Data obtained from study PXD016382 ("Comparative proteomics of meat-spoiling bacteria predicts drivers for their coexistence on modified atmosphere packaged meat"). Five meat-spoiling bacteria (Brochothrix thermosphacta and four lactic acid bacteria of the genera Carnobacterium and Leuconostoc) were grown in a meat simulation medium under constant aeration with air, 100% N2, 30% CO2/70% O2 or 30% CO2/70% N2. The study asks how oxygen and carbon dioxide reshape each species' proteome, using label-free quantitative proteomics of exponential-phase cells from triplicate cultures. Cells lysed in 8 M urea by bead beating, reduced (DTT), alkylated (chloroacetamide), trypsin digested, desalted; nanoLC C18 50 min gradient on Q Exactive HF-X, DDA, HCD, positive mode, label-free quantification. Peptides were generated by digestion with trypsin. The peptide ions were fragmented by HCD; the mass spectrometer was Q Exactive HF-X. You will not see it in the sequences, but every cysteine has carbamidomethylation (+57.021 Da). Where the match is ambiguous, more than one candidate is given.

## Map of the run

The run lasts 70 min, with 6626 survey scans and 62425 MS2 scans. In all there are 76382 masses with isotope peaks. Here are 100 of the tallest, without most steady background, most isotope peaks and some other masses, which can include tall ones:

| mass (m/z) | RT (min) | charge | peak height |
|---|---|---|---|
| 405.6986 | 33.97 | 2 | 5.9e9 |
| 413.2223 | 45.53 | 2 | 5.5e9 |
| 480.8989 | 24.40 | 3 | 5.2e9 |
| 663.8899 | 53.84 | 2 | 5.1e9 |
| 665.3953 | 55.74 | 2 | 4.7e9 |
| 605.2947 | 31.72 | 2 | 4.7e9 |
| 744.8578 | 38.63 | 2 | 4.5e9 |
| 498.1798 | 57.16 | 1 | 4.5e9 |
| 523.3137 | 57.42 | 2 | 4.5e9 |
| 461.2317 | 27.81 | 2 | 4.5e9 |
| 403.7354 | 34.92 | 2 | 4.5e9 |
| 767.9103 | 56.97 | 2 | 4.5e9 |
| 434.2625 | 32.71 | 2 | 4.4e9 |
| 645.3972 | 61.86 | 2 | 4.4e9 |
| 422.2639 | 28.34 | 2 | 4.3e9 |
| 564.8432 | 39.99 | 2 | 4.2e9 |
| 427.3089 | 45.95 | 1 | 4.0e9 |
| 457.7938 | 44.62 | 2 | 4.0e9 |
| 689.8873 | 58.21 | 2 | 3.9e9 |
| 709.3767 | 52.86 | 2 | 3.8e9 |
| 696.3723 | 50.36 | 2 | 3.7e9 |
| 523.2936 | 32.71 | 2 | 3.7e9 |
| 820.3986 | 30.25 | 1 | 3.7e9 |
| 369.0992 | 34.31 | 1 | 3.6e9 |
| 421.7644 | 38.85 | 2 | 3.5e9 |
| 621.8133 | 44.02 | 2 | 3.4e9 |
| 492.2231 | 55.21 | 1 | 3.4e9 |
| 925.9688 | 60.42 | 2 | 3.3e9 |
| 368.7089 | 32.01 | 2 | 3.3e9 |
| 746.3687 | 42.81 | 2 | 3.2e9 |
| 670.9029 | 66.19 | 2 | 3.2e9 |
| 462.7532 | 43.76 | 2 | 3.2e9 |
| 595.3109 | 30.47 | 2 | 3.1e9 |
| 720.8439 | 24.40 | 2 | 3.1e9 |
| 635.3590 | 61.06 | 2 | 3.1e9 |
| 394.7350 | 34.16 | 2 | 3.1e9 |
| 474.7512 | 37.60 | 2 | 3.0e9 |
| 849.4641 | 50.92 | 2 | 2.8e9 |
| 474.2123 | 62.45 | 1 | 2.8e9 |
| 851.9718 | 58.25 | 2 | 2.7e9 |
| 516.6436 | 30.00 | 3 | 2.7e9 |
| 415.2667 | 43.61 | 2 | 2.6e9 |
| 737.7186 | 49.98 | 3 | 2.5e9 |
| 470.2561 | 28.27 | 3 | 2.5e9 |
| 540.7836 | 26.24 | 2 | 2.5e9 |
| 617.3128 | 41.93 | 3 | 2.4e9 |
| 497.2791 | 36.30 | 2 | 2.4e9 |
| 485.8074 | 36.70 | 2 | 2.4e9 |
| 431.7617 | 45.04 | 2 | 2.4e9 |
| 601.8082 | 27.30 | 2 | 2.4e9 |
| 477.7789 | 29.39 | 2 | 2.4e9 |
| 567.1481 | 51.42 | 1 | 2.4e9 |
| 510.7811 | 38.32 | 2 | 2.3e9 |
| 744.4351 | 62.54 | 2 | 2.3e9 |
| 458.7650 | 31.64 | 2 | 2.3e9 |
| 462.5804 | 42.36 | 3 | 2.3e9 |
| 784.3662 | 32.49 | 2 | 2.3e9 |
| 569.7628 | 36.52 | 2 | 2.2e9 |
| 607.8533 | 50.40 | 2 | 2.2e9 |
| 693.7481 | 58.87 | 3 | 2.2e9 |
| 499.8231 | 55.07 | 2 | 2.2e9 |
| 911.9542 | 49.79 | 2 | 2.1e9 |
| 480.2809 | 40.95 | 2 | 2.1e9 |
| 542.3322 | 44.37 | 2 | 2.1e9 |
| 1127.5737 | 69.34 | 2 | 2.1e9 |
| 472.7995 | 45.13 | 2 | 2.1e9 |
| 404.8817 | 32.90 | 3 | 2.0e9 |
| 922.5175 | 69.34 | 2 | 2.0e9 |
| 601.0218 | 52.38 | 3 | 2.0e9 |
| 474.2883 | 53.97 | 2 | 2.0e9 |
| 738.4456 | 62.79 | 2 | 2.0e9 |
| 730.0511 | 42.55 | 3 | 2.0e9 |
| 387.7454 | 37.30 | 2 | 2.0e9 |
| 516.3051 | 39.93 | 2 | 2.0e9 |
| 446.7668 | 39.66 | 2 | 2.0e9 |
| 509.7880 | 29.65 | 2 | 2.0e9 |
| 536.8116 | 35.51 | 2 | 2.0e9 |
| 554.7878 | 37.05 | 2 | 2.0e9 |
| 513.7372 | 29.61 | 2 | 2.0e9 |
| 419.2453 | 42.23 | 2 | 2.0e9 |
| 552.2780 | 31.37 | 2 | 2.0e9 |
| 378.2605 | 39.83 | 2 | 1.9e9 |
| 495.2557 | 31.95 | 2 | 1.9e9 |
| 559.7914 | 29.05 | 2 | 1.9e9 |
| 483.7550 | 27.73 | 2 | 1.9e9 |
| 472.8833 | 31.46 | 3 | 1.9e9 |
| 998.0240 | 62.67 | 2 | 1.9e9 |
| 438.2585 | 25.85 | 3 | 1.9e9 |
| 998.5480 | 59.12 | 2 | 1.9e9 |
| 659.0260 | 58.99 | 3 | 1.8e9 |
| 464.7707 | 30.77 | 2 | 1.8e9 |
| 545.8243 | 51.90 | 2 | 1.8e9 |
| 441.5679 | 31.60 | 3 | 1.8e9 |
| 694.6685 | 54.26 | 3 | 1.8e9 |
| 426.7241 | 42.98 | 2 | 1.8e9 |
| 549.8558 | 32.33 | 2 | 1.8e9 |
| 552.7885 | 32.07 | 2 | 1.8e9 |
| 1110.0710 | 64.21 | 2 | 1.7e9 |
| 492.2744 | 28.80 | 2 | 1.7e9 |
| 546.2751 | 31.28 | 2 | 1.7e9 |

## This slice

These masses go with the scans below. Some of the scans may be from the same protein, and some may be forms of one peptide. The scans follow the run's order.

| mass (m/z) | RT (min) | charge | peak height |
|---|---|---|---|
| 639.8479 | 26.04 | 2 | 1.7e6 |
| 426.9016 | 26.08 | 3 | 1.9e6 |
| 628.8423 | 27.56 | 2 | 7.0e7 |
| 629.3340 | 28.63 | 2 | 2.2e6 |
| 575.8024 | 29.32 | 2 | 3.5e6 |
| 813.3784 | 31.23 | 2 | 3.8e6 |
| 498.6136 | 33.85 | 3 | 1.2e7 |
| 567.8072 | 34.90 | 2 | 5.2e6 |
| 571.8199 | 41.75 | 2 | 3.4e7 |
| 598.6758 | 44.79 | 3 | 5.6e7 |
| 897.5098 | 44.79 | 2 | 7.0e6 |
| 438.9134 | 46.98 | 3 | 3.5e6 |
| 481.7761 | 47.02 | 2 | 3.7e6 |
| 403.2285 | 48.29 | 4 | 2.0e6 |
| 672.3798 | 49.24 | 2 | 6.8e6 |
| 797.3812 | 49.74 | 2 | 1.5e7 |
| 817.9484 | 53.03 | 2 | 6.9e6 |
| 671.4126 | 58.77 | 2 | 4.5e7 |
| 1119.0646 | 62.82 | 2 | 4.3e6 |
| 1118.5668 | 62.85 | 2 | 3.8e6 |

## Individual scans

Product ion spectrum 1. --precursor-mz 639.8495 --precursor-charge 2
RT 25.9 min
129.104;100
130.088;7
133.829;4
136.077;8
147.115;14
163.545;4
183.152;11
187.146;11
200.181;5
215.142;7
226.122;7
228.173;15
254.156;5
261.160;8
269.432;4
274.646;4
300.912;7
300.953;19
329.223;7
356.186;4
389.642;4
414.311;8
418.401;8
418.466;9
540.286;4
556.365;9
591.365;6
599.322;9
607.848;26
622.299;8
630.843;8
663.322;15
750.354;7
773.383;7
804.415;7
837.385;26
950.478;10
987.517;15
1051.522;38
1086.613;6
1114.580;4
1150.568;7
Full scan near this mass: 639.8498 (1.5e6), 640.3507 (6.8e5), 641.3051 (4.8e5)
Sequence: KVTISSPSM[Oxidation]ANK - 99%
Protein: ABC transporter ATP-binding protein (RAK27_06520, A0AAW9K4L2)
Ions assigned:
129.104 → y1-H2O
130.088 → y1-NH3
147.115 → y1
200.181 → a2
228.173 → b2
261.160 → y2
329.223 → b3
599.322 → y6-CH4SO
607.848 → precursor-CH4SO^2
630.843 → precursor-H2O^2
663.322 → y6
750.354 → y7
773.383 → y8-CH4SO
837.385 → y8
950.478 → y9
987.517 → y10-CH4SO
1051.522 → y10
1114.580 → b11-H2O

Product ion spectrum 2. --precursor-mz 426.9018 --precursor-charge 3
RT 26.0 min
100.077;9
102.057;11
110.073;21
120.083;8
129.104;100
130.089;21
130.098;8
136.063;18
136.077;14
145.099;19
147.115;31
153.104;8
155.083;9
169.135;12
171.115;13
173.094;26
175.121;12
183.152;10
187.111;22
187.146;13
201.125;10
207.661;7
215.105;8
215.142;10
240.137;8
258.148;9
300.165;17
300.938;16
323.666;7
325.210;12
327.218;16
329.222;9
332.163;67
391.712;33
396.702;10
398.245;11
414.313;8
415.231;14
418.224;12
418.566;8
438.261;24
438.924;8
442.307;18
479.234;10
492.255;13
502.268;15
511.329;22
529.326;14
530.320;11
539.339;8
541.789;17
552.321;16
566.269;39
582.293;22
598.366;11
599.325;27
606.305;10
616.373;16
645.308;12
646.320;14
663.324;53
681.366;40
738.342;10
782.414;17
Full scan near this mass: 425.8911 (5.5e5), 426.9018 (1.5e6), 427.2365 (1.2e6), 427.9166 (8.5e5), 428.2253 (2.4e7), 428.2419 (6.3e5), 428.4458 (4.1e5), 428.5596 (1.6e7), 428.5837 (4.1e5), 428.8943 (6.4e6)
Same neutral mass as scan 1, at another charge and at about the same time. The peaks in common include scan 1's b3, y1 and y6.
Sequence: KVTISSPSM[Oxidation]ANK - 99%
Protein: ABC transporter ATP-binding protein (RAK27_06520, A0AAW9K4L2)
Ions assigned:
129.104 → y1-H2O
130.089 → y1-NH3
147.115 → y1
300.165 → y6-CH4SO^2
329.222 → b3
332.163 → y6^2
414.313 → a4
415.231 → y4-CH4SO
442.307 → b4
479.234 → y4
502.268 → y5-CH4SO
511.329 → b5-H2O
566.269 → y5
598.366 → b6-H2O
599.325 → y6-CH4SO
616.373 → b6
645.308 → y6-H2O
663.324 → y6

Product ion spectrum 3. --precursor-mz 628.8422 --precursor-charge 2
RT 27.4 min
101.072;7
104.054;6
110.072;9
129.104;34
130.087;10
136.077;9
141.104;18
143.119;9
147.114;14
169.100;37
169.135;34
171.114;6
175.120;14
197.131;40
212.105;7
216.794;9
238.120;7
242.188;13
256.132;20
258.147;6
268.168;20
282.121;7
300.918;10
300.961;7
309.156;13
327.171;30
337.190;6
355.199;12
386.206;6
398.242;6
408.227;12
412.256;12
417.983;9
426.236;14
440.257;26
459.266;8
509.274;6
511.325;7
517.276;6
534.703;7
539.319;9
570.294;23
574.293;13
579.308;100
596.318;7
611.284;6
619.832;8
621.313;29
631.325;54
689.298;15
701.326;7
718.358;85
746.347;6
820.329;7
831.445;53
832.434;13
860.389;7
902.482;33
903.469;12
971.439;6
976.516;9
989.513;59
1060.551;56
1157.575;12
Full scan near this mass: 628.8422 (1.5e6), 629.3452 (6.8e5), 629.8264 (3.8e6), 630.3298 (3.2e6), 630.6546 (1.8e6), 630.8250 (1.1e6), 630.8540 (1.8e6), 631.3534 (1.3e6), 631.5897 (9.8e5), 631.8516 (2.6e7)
Sequence: VPASALSGGNQQK - 99%
Protein: ABC transporter ATP-binding protein (RAK27_06520, A0AAW9K4L2)
Ions assigned:
101.072 → imm. Q
129.104 → y1-H2O
130.087 → y1-NH3
141.104 → int. PA-CO
147.114 → y1
169.100 → int. PA
169.135 → a2
197.131 → b2
238.120 → int. PAS-H2O
256.132 → int. PAS
258.147 → y2-NH3
268.168 → b3
327.171 → int. PASA
337.190 → b4-H2O
355.199 → b4
386.206 → y3-NH3
398.242 → a5
408.227 → b5-H2O
426.236 → b5
440.257 → int. PASAL
517.276 → y4
539.319 → b6
570.294 → y12-H2O^2
574.293 → y5
579.308 → y12^2
619.832 → precursor-H2O^2
631.325 → y6
701.326 → y7-NH3
718.358 → y7
831.445 → y8
902.482 → y9
989.513 → y10
1060.551 → y11
1157.575 → y12

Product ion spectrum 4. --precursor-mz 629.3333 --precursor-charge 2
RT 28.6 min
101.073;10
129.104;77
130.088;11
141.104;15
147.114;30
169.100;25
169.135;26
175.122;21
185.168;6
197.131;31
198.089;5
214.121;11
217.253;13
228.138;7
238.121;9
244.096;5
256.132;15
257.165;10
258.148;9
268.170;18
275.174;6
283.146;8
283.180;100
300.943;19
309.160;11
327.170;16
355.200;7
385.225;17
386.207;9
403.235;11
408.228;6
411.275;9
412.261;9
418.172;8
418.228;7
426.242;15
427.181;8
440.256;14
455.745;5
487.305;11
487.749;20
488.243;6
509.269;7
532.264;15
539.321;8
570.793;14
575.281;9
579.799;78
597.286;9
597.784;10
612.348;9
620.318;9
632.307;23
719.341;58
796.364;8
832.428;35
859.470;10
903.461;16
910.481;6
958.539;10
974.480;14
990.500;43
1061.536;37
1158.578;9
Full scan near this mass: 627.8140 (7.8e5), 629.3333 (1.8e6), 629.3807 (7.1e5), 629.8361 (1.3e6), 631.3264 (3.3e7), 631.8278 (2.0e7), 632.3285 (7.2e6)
Compared with scan 3, this peptide measures about 0.98 Da heavier. Shared peaks include scan 3's b2, b3, b4, b5, b6 and y1. Moved by the same mass: that scan's y5 to 575.281, y6 to 632.307, y7 to 719.341, y8 to 832.428, y9 to 903.461.
Sequence: VPASALSGGN[Deamidated]QQK - 98%
Protein: ABC transporter ATP-binding protein (RAK27_06520, A0AAW9K4L2)
Ions assigned:
101.073 → imm. Q
129.104 → y1-H2O
130.088 → y1-NH3
141.104 → int. PA-CO
147.114 → y1
169.100 → int. PA
169.135 → a2
197.131 → b2
238.121 → int. PAS-H2O
244.096 → int. N[Deamidated]Q
256.132 → int. PAS
257.165 → y2-H2O
258.148 → y2-NH3
268.170 → b3
275.174 → y2
327.170 → int. PASA
355.200 → b4
385.225 → y3-H2O
386.207 → y3-NH3
403.235 → y3
408.228 → b5-H2O
426.242 → b5
440.256 → int. PASAL
539.321 → b6
570.793 → y12-H2O^2
575.281 → y5
579.799 → y12^2
620.318 → precursor-H2O^2
632.307 → y6
719.341 → y7
832.428 → y8
903.461 → y9
990.500 → y10
1061.536 → y11
1158.578 → y12

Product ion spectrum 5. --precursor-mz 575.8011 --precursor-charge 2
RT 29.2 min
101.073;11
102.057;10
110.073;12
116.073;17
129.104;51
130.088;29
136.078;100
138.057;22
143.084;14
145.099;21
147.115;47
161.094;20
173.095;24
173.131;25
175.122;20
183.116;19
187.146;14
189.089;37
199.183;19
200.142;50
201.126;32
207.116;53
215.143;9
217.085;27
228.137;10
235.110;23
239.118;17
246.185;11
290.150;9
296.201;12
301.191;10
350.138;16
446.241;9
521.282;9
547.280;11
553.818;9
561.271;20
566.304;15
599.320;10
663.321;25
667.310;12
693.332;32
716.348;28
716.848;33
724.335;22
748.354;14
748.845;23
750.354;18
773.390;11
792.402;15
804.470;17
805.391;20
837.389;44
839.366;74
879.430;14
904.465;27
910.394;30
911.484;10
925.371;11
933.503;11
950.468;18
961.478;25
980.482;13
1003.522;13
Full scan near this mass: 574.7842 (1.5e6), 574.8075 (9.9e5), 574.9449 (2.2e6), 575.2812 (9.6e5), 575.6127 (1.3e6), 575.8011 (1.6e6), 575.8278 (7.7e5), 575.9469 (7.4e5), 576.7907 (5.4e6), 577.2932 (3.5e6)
Compared with scan 2, this peptide measures about 128.10 Da lighter. The peaks in common include that scan's y1 and y6. Shifted by that mass: that scan's b3 to 201.126 (b2 here).
Sequence: VTISSPSM[Oxidation]ANK - 99%
Protein: ABC transporter ATP-binding protein (RAK27_06520, A0AAW9K4L2)
Ions assigned:
129.104 → y1-H2O
130.088 → y1-NH3
147.115 → y1
173.131 → a2
183.116 → b2-H2O
201.126 → b2
296.201 → b3-H2O
599.320 → y6-CH4SO
663.321 → y6
750.354 → y7
773.390 → y8-CH4SO
837.389 → y8
950.468 → y9
Likely co-fragmented peptide: TATSVGDIM[Oxidation]NK, 2+, precursor 576.79. Ions: b2 173.095, y4 521.282, y6 693.332, y7 792.402, y8 879.430, y9 980.482

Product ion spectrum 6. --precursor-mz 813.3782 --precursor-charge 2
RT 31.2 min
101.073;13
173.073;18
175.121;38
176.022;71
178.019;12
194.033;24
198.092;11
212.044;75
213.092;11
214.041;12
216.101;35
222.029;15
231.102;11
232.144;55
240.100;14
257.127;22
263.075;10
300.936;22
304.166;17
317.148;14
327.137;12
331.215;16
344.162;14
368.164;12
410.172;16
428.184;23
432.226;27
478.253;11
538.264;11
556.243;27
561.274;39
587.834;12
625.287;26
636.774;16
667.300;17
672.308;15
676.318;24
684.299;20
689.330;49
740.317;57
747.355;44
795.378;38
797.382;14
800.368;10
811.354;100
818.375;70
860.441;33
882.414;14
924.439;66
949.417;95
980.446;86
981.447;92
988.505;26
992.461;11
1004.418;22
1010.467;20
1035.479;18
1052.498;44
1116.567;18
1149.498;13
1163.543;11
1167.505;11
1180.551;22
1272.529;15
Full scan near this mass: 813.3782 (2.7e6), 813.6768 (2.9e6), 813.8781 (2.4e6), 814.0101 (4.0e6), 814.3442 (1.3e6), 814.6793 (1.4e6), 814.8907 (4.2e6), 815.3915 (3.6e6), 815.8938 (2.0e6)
Sequence: ETSQQQLADM[Oxidation]M[Oxidation]VGR - 99%
Protein: ABC transporter ATP-binding protein (RAK27_06520, A0AAW9K4L2)
Ions assigned:
101.073 → imm. Q
175.121 → y1
213.092 → b2-H2O
231.102 → b2
232.144 → y2
317.148 → int. TSQ
331.215 → y3
344.162 → int. SQQ
428.184 → b4-H2O
478.253 → y4
556.243 → b5-H2O
625.287 → y5
676.318 → y6-CH4SO
684.299 → b6-H2O
689.330 → y12-H2O^2
740.317 → y6
747.355 → y7-CH4SO
797.382 → b7-H2O
811.354 → y7
860.441 → y8-CH4SO
924.439 → y8
988.505 → y9-CH4SO
1035.479 → y9-NH3
1052.498 → y9
1116.567 → y10-CH4SO
1163.543 → y10-NH3
1180.551 → y10

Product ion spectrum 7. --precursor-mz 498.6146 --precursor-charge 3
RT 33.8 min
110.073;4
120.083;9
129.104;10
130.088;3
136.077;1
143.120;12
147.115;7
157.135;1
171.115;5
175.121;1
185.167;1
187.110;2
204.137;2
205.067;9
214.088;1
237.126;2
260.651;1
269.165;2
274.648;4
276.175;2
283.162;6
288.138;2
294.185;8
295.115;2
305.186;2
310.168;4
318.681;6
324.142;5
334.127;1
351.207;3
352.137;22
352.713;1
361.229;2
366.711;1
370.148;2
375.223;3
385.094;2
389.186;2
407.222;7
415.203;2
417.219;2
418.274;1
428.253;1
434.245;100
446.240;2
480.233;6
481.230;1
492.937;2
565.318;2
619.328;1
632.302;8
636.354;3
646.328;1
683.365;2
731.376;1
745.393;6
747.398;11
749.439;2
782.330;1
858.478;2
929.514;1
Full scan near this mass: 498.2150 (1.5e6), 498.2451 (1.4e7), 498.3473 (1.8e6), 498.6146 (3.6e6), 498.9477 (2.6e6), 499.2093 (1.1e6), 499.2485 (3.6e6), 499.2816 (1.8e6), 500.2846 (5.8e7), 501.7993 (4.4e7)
Sequence: KGEIHALLGENGAGK - 99%
Protein: ABC transporter ATP-binding protein (RAK27_06520, A0AAW9K4L2)
Ions assigned:
110.073 → imm. H
129.104 → y1-H2O
130.088 → y1-NH3
147.115 → y1
187.110 → y2-NH3
204.137 → y2
274.648 → b5-NH3^2
283.162 → b5^2
310.168 → b6-NH3^2
318.681 → b6^2
366.711 → b7-NH3^2
375.223 → b7^2
428.253 → b4
446.240 → y5
492.937 → precursor-NH3^3
565.318 → b5
619.328 → b6-NH3
632.302 → y7
636.354 → b6
683.365 → y14^2
745.393 → y8
749.439 → b7
858.478 → y9
929.514 → y10

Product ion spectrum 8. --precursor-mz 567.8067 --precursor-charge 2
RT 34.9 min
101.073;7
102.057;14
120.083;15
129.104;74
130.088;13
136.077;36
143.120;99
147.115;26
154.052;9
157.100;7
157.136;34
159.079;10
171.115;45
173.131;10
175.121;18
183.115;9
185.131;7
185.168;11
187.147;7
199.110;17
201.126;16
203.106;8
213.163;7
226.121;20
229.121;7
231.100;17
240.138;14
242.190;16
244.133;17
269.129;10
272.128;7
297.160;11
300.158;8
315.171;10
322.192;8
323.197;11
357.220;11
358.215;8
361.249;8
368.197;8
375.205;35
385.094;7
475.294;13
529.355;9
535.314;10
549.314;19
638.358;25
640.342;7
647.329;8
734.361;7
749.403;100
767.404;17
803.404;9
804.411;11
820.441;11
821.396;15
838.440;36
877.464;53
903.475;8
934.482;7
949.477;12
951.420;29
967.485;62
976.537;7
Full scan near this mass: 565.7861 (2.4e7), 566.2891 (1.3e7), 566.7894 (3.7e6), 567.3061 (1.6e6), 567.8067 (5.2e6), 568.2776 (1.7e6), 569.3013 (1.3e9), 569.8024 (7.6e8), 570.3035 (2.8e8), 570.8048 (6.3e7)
Against scan 5, this peptide measures about 15.99 Da lighter. Shared peaks include that scan's b2 and y1. Shifted by that mass: that scan's y6 to 647.329, y7 to 734.361, y8 to 821.396, y9 to 934.482.
Sequence: VTISSPSMANK - 90%
Protein: ABC transporter ATP-binding protein (RAK27_06520, A0AAW9K4L2)
Ions assigned:
129.104 → y1-H2O
130.088 → y1-NH3
147.115 → y1
173.131 → a2
183.115 → b2-H2O
201.126 → b2
244.133 → y2-NH3
315.171 → y3-NH3
647.329 → y6
734.361 → y7
803.404 → b8
821.396 → y8
934.482 → y9

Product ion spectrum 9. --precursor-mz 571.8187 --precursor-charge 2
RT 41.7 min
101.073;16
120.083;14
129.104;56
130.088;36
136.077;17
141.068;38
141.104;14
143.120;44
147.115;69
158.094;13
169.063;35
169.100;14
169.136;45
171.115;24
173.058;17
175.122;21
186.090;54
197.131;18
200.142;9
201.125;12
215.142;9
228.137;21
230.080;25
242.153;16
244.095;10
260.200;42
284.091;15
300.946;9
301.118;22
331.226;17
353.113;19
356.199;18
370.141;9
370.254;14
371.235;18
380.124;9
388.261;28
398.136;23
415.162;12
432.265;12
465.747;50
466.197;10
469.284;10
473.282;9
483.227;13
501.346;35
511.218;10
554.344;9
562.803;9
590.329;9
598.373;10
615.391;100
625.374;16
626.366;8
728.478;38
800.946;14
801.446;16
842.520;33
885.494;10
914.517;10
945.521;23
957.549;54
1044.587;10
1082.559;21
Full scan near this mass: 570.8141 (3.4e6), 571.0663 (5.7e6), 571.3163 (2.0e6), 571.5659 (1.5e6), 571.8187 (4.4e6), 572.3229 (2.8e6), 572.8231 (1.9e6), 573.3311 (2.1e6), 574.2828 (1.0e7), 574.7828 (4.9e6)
Sequence: ANDNINLQLK - 99%
Protein: ABC transporter ATP-binding protein (RAK27_06520, A0AAW9K4L2)
Ions assigned:
101.073 → imm. Q
129.104 → y1-H2O
130.088 → y1-NH3
147.115 → y1
158.094 → a2
169.063 → b2-NH3
186.090 → b2
200.142 → int. NI-CO
228.137 → int. NI
230.080 → int. ND
242.153 → int. LQ
260.200 → y2
284.091 → b3-NH3
301.118 → b3
356.199 → int. NLQ
371.235 → y3-NH3
388.261 → y3
398.136 → b4-NH3
415.162 → b4
469.284 → int. INLQ
501.346 → y4
511.218 → b5-NH3
615.391 → y5
728.478 → y6
842.520 → y7
957.549 → y8

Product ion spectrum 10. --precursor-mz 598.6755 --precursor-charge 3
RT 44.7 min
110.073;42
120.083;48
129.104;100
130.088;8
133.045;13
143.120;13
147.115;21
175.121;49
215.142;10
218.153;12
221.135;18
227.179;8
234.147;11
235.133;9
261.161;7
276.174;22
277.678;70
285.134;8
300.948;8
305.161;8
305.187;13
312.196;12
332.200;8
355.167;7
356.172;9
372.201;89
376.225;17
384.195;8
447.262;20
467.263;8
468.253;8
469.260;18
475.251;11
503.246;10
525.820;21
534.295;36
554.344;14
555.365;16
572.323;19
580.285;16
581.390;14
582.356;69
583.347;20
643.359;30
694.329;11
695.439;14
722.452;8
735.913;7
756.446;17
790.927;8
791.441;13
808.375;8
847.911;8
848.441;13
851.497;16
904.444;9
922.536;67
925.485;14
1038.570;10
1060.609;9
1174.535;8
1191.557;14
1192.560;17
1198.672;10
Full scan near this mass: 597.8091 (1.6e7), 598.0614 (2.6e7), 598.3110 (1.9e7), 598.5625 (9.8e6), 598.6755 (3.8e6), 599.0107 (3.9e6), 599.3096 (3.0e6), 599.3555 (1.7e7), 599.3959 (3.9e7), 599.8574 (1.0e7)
Sequence: ELDRNPSLLIAAQPTR - 90%
Protein: ABC transporter ATP-binding protein (RAK27_06520, A0AAW9K4L2)
Ions assigned:
175.121 → y1
215.142 → a2
572.323 → y5
643.359 → y6
756.446 → y7
925.485 → b8
1038.570 → b9
Likely co-fragmented peptide: TRNPIIFAFHPSAQNCSAASAK, 4+, precursor 597.81. Ions: y1 147.115, y2 218.153, y3 305.187, b3 372.201, y4 376.225, y5 447.262, b4 469.260, y6 534.295, y7 694.329, y8 808.375, b9 1060.609, y12 1191.557

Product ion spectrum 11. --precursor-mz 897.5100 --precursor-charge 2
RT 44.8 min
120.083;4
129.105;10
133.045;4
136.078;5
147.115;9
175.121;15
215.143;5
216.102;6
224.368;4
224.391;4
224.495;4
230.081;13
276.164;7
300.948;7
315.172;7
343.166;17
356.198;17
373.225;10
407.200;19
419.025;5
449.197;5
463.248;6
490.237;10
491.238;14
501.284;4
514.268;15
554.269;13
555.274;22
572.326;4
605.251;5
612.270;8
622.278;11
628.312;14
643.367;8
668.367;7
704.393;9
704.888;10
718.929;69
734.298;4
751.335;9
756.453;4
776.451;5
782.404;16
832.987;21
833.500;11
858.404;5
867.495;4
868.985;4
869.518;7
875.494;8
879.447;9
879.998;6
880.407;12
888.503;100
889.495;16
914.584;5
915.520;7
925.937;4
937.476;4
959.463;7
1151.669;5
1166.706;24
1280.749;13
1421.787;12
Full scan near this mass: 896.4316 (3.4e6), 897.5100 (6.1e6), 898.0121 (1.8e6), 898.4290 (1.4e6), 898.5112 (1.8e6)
The same neutral mass as scan 10, at another charge and at about the same time. Shared peaks include scan 10's y1, y5, y6 and y7.
Sequence: ELDRNPSLLIAAQPTR - 99%
Protein: ABC transporter ATP-binding protein (RAK27_06520, A0AAW9K4L2)
Ions assigned:
175.121 → y1
215.143 → a2
356.198 → y3-NH3
373.225 → y3
463.248 → b8^2
501.284 → y4
514.268 → b4
572.326 → y5
628.312 → b5
643.367 → y6
718.929 → y13^2
756.453 → y7
776.451 → y14^2
832.987 → y15^2
888.503 → precursor-H2O^2
1151.669 → b10
1166.706 → y11
1280.749 → y12
1421.787 → b13

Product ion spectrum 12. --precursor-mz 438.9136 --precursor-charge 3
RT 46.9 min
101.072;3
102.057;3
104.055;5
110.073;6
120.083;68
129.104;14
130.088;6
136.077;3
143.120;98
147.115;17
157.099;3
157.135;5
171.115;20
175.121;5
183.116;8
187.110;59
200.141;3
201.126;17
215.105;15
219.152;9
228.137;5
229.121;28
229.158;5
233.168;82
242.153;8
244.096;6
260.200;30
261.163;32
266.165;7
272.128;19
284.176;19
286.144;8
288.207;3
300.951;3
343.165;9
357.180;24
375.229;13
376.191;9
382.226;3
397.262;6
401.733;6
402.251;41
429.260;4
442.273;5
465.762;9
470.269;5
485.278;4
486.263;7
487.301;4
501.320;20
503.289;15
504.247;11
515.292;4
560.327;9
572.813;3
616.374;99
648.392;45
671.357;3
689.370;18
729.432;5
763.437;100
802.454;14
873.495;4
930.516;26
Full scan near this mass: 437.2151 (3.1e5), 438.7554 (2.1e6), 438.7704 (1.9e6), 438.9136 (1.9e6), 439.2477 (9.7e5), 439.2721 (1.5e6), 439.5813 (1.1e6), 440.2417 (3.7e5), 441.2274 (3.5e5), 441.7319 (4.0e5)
Sequence: GLDVGAIEYIHK - 99%
Protein: ABC transporter ATP-binding protein (RAK27_06520, A0AAW9K4L2)
Ions assigned:
102.057 → imm. E
110.073 → imm. H
129.104 → y1-H2O
130.088 → y1-NH3
136.077 → imm. Y
143.120 → a2
147.115 → y1
171.115 → b2
228.137 → int. VGA
242.153 → int. GAI
266.165 → y2-H2O
272.128 → int. DVG
284.176 → y2
286.144 → b3
343.165 → int. DVGA
397.262 → y3
401.733 → y6^2
465.762 → y8^2
515.292 → y9^2
560.327 → y4
572.813 → y10^2
671.357 → y5-H2O
689.370 → y5
802.454 → y6
873.495 → y7
930.516 → y8
Likely co-fragmented peptide: IDFVGGIR, 2+, precursor 438.76. Ions: y1 175.121, b2 229.121, y2 288.207, b3 376.191, y4 402.251, y5 501.320, y6 648.392

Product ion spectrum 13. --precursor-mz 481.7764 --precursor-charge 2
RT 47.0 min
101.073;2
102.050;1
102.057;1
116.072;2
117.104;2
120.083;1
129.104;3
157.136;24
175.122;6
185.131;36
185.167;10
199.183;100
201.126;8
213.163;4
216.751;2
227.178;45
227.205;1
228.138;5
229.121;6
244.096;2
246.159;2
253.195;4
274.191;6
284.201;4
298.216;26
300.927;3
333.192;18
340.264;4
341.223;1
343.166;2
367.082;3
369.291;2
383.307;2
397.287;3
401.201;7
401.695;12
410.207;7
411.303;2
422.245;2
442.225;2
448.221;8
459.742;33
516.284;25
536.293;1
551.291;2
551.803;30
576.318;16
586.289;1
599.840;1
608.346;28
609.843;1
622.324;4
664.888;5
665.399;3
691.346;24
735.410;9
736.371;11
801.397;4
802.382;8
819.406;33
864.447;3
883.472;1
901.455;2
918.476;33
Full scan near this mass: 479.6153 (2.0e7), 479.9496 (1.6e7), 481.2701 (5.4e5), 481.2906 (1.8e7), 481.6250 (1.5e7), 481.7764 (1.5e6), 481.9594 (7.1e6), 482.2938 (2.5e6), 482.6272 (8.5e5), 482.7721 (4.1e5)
Sequence: LIAEFDVR - 90%
Protein: ABC transporter ATP-binding protein (RAK27_06520, A0AAW9K4L2)
Ions assigned:
102.057 → imm. E
120.083 → imm. F
175.122 → y1
199.183 → a2
227.178 → b2
274.191 → y2
298.216 → b3
536.293 → y4
736.371 → y6
Likely co-fragmented peptide: LLLAIVQDKDSAR, 3+, precursor 481.29. Ions: y2 246.159, y3 333.192, b3 340.264, b4 411.303, y4 448.221, y5 576.318, y6 691.346, y7 819.406, y8 918.476

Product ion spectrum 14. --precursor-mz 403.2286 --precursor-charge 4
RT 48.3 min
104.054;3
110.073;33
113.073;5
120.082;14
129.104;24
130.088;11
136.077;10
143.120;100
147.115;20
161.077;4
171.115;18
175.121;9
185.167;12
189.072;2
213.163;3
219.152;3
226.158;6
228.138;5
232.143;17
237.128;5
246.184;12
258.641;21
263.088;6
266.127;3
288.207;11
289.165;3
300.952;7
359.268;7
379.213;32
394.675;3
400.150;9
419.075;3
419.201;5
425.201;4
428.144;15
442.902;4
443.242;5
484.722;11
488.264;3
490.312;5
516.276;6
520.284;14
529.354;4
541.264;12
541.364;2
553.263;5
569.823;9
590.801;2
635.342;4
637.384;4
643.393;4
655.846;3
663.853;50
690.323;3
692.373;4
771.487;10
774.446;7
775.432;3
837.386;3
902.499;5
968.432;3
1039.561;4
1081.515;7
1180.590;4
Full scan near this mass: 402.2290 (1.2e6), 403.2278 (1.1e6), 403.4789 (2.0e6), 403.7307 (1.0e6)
Sequence: LGIGMVHQHFMLVK - 99%
Protein: ABC transporter ATP-binding protein (RAK27_06520, A0AAW9K4L2)
Ions assigned:
104.054 → imm. M
110.073 → imm. H
120.082 → imm. F
129.104 → y1-H2O
130.088 → y1-NH3
143.120 → a2
147.115 → y1
161.077 → int. GM-CO
171.115 → b2
185.167 → int. LV-CO
189.072 → int. GM
213.163 → int. LV
228.138 → int. GIG
246.184 → y2
266.127 → int. HQ
359.268 → y3
379.213 → y6-NH3^2
425.201 → int. GMVH
442.902 → y11^3
443.242 → y7-NH3^2
490.312 → y4
520.284 → y8^2
569.823 → y9^2
635.342 → y10^2
637.384 → y5
663.853 → y11^2
774.446 → y6
902.499 → y7
1039.561 → y8

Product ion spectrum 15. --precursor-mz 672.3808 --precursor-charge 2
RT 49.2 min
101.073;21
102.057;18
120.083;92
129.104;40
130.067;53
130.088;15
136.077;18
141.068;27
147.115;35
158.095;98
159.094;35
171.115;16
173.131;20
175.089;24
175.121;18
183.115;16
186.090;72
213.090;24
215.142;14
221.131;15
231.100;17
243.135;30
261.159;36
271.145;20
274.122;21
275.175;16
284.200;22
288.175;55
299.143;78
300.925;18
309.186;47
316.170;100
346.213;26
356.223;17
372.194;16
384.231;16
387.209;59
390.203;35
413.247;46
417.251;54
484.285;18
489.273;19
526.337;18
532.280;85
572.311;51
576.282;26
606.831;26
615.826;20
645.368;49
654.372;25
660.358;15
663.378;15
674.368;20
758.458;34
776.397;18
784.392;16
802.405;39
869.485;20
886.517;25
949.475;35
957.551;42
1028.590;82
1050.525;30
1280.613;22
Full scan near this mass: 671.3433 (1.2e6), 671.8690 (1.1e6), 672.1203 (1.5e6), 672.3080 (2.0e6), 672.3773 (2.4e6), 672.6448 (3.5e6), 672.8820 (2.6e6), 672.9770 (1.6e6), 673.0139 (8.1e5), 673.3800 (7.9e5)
Sequence: unassigned

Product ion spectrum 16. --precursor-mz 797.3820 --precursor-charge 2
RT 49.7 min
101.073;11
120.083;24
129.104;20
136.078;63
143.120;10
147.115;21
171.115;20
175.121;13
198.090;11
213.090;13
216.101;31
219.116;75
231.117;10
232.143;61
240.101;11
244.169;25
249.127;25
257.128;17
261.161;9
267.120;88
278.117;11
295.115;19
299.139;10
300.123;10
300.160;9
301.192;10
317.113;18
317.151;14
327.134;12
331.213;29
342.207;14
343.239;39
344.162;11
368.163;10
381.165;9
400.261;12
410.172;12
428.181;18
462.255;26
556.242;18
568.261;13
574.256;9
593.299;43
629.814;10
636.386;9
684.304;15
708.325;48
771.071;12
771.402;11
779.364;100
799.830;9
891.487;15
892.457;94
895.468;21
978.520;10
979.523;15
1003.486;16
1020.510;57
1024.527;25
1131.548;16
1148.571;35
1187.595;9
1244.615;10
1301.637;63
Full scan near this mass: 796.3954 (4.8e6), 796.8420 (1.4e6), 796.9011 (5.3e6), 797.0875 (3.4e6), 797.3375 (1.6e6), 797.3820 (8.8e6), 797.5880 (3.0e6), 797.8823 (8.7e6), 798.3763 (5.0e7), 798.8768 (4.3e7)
Compared with scan 6, this peptide measures about 31.99 Da lighter. Shared peaks include that scan's y1, y2 and y3. Shifted by that mass: scan 6's y5 to 593.299, y6 to 708.325, y7 to 779.364, y8 to 892.457, y9 to 1020.510.
Sequence: ETSQQQLADMMVGR - 99%
Protein: ABC transporter ATP-binding protein (RAK27_06520, A0AAW9K4L2)
Ions assigned:
101.073 → imm. Q
175.121 → y1
213.090 → b2-H2O
232.143 → y2
299.139 → int. TSQ-H2O
300.123 → b3-H2O
317.151 → int. TSQ
331.213 → y3
344.162 → int. SQQ
428.181 → b4-H2O
462.255 → y4
556.242 → b5-H2O
574.256 → b5
593.299 → y5
629.814 → y11-H2O^2
684.304 → b6-H2O
708.325 → y6
779.364 → y7
892.457 → y8
1003.486 → y9-NH3
1020.510 → y9
1131.548 → y10-NH3
1148.571 → y10
Likely co-fragmented peptide: VAEENASPLLCFNK, 2+, precursor 796.40. Ions: y1 147.115, b2 171.115, y2 261.161, b3 300.160, y4 568.261, y7 891.487, y8 978.520

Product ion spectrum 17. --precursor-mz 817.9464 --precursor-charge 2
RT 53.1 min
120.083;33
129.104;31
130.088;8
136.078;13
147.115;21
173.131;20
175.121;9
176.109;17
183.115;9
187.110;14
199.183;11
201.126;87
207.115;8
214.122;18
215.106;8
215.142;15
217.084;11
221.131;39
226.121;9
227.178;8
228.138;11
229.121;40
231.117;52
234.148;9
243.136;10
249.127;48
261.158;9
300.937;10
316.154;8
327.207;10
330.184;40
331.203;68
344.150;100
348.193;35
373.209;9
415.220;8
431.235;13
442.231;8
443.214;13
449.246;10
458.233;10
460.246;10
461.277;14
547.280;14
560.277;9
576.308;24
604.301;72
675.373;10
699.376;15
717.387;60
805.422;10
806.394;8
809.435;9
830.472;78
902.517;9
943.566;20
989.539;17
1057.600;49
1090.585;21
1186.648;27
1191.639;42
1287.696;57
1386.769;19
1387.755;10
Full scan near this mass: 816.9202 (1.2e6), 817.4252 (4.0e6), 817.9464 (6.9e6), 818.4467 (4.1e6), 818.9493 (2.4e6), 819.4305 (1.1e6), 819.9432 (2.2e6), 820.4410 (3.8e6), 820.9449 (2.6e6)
Sequence: FTVTENIILGSEPSK - 99%
Protein: ABC transporter ATP-binding protein (RAK27_06520, A0AAW9K4L2)
Ions assigned:
120.083 → imm. F
129.104 → y1-H2O
130.088 → y1-NH3
147.115 → y1
173.131 → int. TV-CO
183.115 → int. TV-H2O
199.183 → int. II-CO
201.126 → int. TV
217.084 → int. SE
221.131 → a2
227.178 → int. II
228.138 → int. NI
231.117 → b2-H2O
234.148 → y2
249.127 → b2
330.184 → b3-H2O
331.203 → y3
348.193 → b3
431.235 → b4-H2O
442.231 → y4-H2O
449.246 → b4
458.233 → int. TENI
460.246 → y4
547.280 → y5
560.277 → b5-H2O
604.301 → y6
699.376 → y7-H2O
717.387 → y7
805.422 → b7
809.435 → precursor-NH3^2
830.472 → y8
943.566 → y9
1057.600 → y10
1186.648 → y11
1287.696 → y12
1386.769 → y13
Likely co-fragmented peptide: DIDVTTSNLVDISNK, 2+, precursor 817.43. Ions: b2 229.121, y2 261.158, b3 344.150, y4 461.277, y5 576.308, y6 675.373, y9 989.539, y10 1090.585, y11 1191.639

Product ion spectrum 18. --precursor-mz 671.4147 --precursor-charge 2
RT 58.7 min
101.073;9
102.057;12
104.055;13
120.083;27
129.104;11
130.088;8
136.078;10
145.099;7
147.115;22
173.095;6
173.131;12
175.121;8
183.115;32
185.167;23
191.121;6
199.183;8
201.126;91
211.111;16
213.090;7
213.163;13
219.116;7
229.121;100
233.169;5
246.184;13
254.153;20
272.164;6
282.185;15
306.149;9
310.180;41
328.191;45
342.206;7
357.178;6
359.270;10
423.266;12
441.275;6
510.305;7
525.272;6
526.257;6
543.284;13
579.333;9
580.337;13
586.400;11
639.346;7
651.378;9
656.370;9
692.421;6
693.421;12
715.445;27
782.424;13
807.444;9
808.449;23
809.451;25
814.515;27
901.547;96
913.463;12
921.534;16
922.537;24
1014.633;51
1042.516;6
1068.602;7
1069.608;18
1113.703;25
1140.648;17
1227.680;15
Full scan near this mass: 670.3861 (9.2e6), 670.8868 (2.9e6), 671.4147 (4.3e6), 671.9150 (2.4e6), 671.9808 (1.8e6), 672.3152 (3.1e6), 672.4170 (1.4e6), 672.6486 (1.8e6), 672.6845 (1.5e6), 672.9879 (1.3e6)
Sequence: EVVLSVENLIVK - 99%
Protein: ABC transporter ATP-binding protein (RAK27_06520, A0AAW9K4L2)
Ions assigned:
102.057 → a1
129.104 → y1-H2O
130.088 → y1-NH3
147.115 → y1
185.167 → int. VL-CO
201.126 → a2
211.111 → b2-H2O
213.163 → int. VL
229.121 → b2
246.184 → y2
310.180 → b3-H2O
328.191 → b3
359.270 → y3
423.266 → b4-H2O
441.275 → b4
586.400 → y5
715.445 → y6
814.515 → y7
901.547 → y8
1014.633 → y9
1113.703 → y10
Likely co-fragmented peptide: ISAFLDIYIQR, 2+, precursor 669.88. Ions: y1 175.121, b3 272.164, y4 579.333, y5 692.421, y6 807.444

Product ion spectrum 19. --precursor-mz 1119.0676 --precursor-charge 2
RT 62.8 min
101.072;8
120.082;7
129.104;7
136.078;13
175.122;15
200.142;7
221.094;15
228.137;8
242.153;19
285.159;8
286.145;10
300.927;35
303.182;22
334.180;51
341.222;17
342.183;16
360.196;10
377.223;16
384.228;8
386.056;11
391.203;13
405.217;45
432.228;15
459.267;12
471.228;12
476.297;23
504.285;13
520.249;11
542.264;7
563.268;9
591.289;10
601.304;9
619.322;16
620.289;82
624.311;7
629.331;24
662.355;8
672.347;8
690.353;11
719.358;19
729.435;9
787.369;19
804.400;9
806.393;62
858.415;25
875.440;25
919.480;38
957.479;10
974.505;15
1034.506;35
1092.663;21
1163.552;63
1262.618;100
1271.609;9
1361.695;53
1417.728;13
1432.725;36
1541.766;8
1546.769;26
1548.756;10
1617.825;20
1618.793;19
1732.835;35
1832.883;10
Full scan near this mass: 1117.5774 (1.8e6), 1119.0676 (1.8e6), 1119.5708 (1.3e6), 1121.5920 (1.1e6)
Sequence: YGLAVDANAVVEDISVGMEQR via the M+1 peak - 99%
Protein: ABC transporter ATP-binding protein (RAK27_06520, A0AAW9K4L2)
Ions assigned:
101.072 → imm. Q
136.078 → imm. Y
175.122 → y1
221.094 → b2
242.153 → int. GLA
285.159 → int. NAV
286.145 → int. AVD
303.182 → y2
334.180 → b3
341.222 → int. GLAV
377.223 → a4
384.228 → int. NAVV
405.217 → b4
432.228 → y3
504.285 → b5
563.268 → y4
601.304 → b6-H2O
619.322 → b6
620.289 → y5
662.355 → a7
672.347 → b7-H2O
690.353 → b7
719.358 → y6
787.369 → b8-NH3
804.400 → b8
806.393 → y7
858.415 → b9-NH3
875.440 → b9
919.480 → y8
957.479 → b10-NH3
974.505 → b10
1034.506 → y9
1163.552 → y10
1262.618 → y11
1361.695 → y12
1432.725 → y13
1546.769 → y14
1617.825 → y15
1732.835 → y16

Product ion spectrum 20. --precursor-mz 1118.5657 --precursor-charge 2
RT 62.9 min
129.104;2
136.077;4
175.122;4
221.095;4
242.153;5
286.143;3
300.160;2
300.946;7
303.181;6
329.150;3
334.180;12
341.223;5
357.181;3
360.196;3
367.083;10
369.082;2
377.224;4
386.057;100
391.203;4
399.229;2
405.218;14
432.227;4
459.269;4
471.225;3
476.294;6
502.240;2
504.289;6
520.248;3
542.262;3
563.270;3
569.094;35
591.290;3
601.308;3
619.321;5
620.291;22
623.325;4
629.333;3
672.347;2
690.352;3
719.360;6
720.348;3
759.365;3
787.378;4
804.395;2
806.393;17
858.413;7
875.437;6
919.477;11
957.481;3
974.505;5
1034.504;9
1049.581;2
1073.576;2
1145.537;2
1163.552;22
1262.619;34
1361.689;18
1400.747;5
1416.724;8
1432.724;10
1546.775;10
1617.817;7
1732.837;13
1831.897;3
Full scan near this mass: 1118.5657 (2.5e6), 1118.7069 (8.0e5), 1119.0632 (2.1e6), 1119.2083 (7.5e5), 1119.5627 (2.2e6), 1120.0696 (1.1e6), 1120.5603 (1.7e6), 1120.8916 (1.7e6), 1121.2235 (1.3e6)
Sequence: YGLAVDANAVVEDISVGMEQR - 99%
Protein: ABC transporter ATP-binding protein (RAK27_06520, A0AAW9K4L2)
Ions assigned:
136.077 → imm. Y
175.122 → y1
221.095 → b2
242.153 → int. GLA
286.143 → int. AVD
303.181 → y2
334.180 → b3
341.223 → int. GLAV
357.181 → int. AVDA
377.224 → a4
399.229 → int. LAVD
405.218 → b4
432.227 → y3
476.294 → a5
504.289 → b5
563.270 → y4
601.308 → b6-H2O
619.321 → b6
620.291 → y5
672.347 → b7-H2O
690.352 → b7
719.360 → y6
787.378 → b8-NH3
804.395 → b8
806.393 → y7
858.413 → b9-NH3
875.437 → b9
919.477 → y8
957.481 → b10-NH3
974.505 → b10
1034.504 → y9
1073.576 → b11
1145.537 → y10-H2O
1163.552 → y10
1262.619 → y11
1361.689 → y12
1432.724 → y13
1546.775 → y14
1617.817 → y15
1732.837 → y16
1831.897 → y17

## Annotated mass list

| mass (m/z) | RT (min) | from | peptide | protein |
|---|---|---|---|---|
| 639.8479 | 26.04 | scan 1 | KVTISSPSM[Oxidation]ANK | ABC transporter ATP-binding protein (A0AAW9K4L2) |
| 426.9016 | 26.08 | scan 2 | KVTISSPSM[Oxidation]ANK | ABC transporter ATP-binding protein (A0AAW9K4L2) |
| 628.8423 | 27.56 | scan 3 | VPASALSGGNQQK | ABC transporter ATP-binding protein (A0AAW9K4L2) |
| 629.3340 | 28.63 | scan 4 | VPASALSGGN[Deamidated]QQK | ABC transporter ATP-binding protein (A0AAW9K4L2) |
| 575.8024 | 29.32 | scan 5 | VTISSPSM[Oxidation]ANK | ABC transporter ATP-binding protein (A0AAW9K4L2) |
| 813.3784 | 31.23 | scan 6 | ETSQQQLADM[Oxidation]M[Oxidation]VGR | ABC transporter ATP-binding protein (A0AAW9K4L2) |
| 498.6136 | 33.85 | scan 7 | KGEIHALLGENGAGK | ABC transporter ATP-binding protein (A0AAW9K4L2) |
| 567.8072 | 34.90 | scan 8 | VTISSPSMANK | ABC transporter ATP-binding protein (A0AAW9K4L2) |
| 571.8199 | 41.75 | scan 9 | ANDNINLQLK | ABC transporter ATP-binding protein (A0AAW9K4L2) |
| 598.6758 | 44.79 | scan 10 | ELDRNPSLLIAAQPTR | ABC transporter ATP-binding protein (A0AAW9K4L2) |
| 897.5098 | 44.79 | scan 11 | ELDRNPSLLIAAQPTR | ABC transporter ATP-binding protein (A0AAW9K4L2) |
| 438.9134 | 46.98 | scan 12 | GLDVGAIEYIHK | ABC transporter ATP-binding protein (A0AAW9K4L2) |
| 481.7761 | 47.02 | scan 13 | LIAEFDVR | ABC transporter ATP-binding protein (A0AAW9K4L2) |
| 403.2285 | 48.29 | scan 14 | LGIGMVHQHFMLVK | ABC transporter ATP-binding protein (A0AAW9K4L2) |
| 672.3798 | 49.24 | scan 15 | unknown | - |
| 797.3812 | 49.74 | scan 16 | ETSQQQLADMMVGR | ABC transporter ATP-binding protein (A0AAW9K4L2) |
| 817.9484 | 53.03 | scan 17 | FTVTENIILGSEPSK | ABC transporter ATP-binding protein (A0AAW9K4L2) |
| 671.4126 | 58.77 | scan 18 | EVVLSVENLIVK | ABC transporter ATP-binding protein (A0AAW9K4L2) |
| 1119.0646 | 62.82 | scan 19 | YGLAVDANAVVEDISVGMEQR via the M+1 peak | ABC transporter ATP-binding protein (A0AAW9K4L2) |
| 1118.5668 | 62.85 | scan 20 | YGLAVDANAVVEDISVGMEQR | ABC transporter ATP-binding protein (A0AAW9K4L2) |

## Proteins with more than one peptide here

- Scans 1, 2, 3, 4, 5, 6, 7, 8, 9, 10, 11, 12, 13, 14, 16, 17, 18, 19 and 20: 13 peptides of ABC transporter ATP-binding protein (RAK27_06520, A0AAW9K4L2). These scans cover residues 13-37, 61-86, 88-102, 122-142, 220-233, 248-259, 378-385, 391-403 and 409-436 of its 513 residues.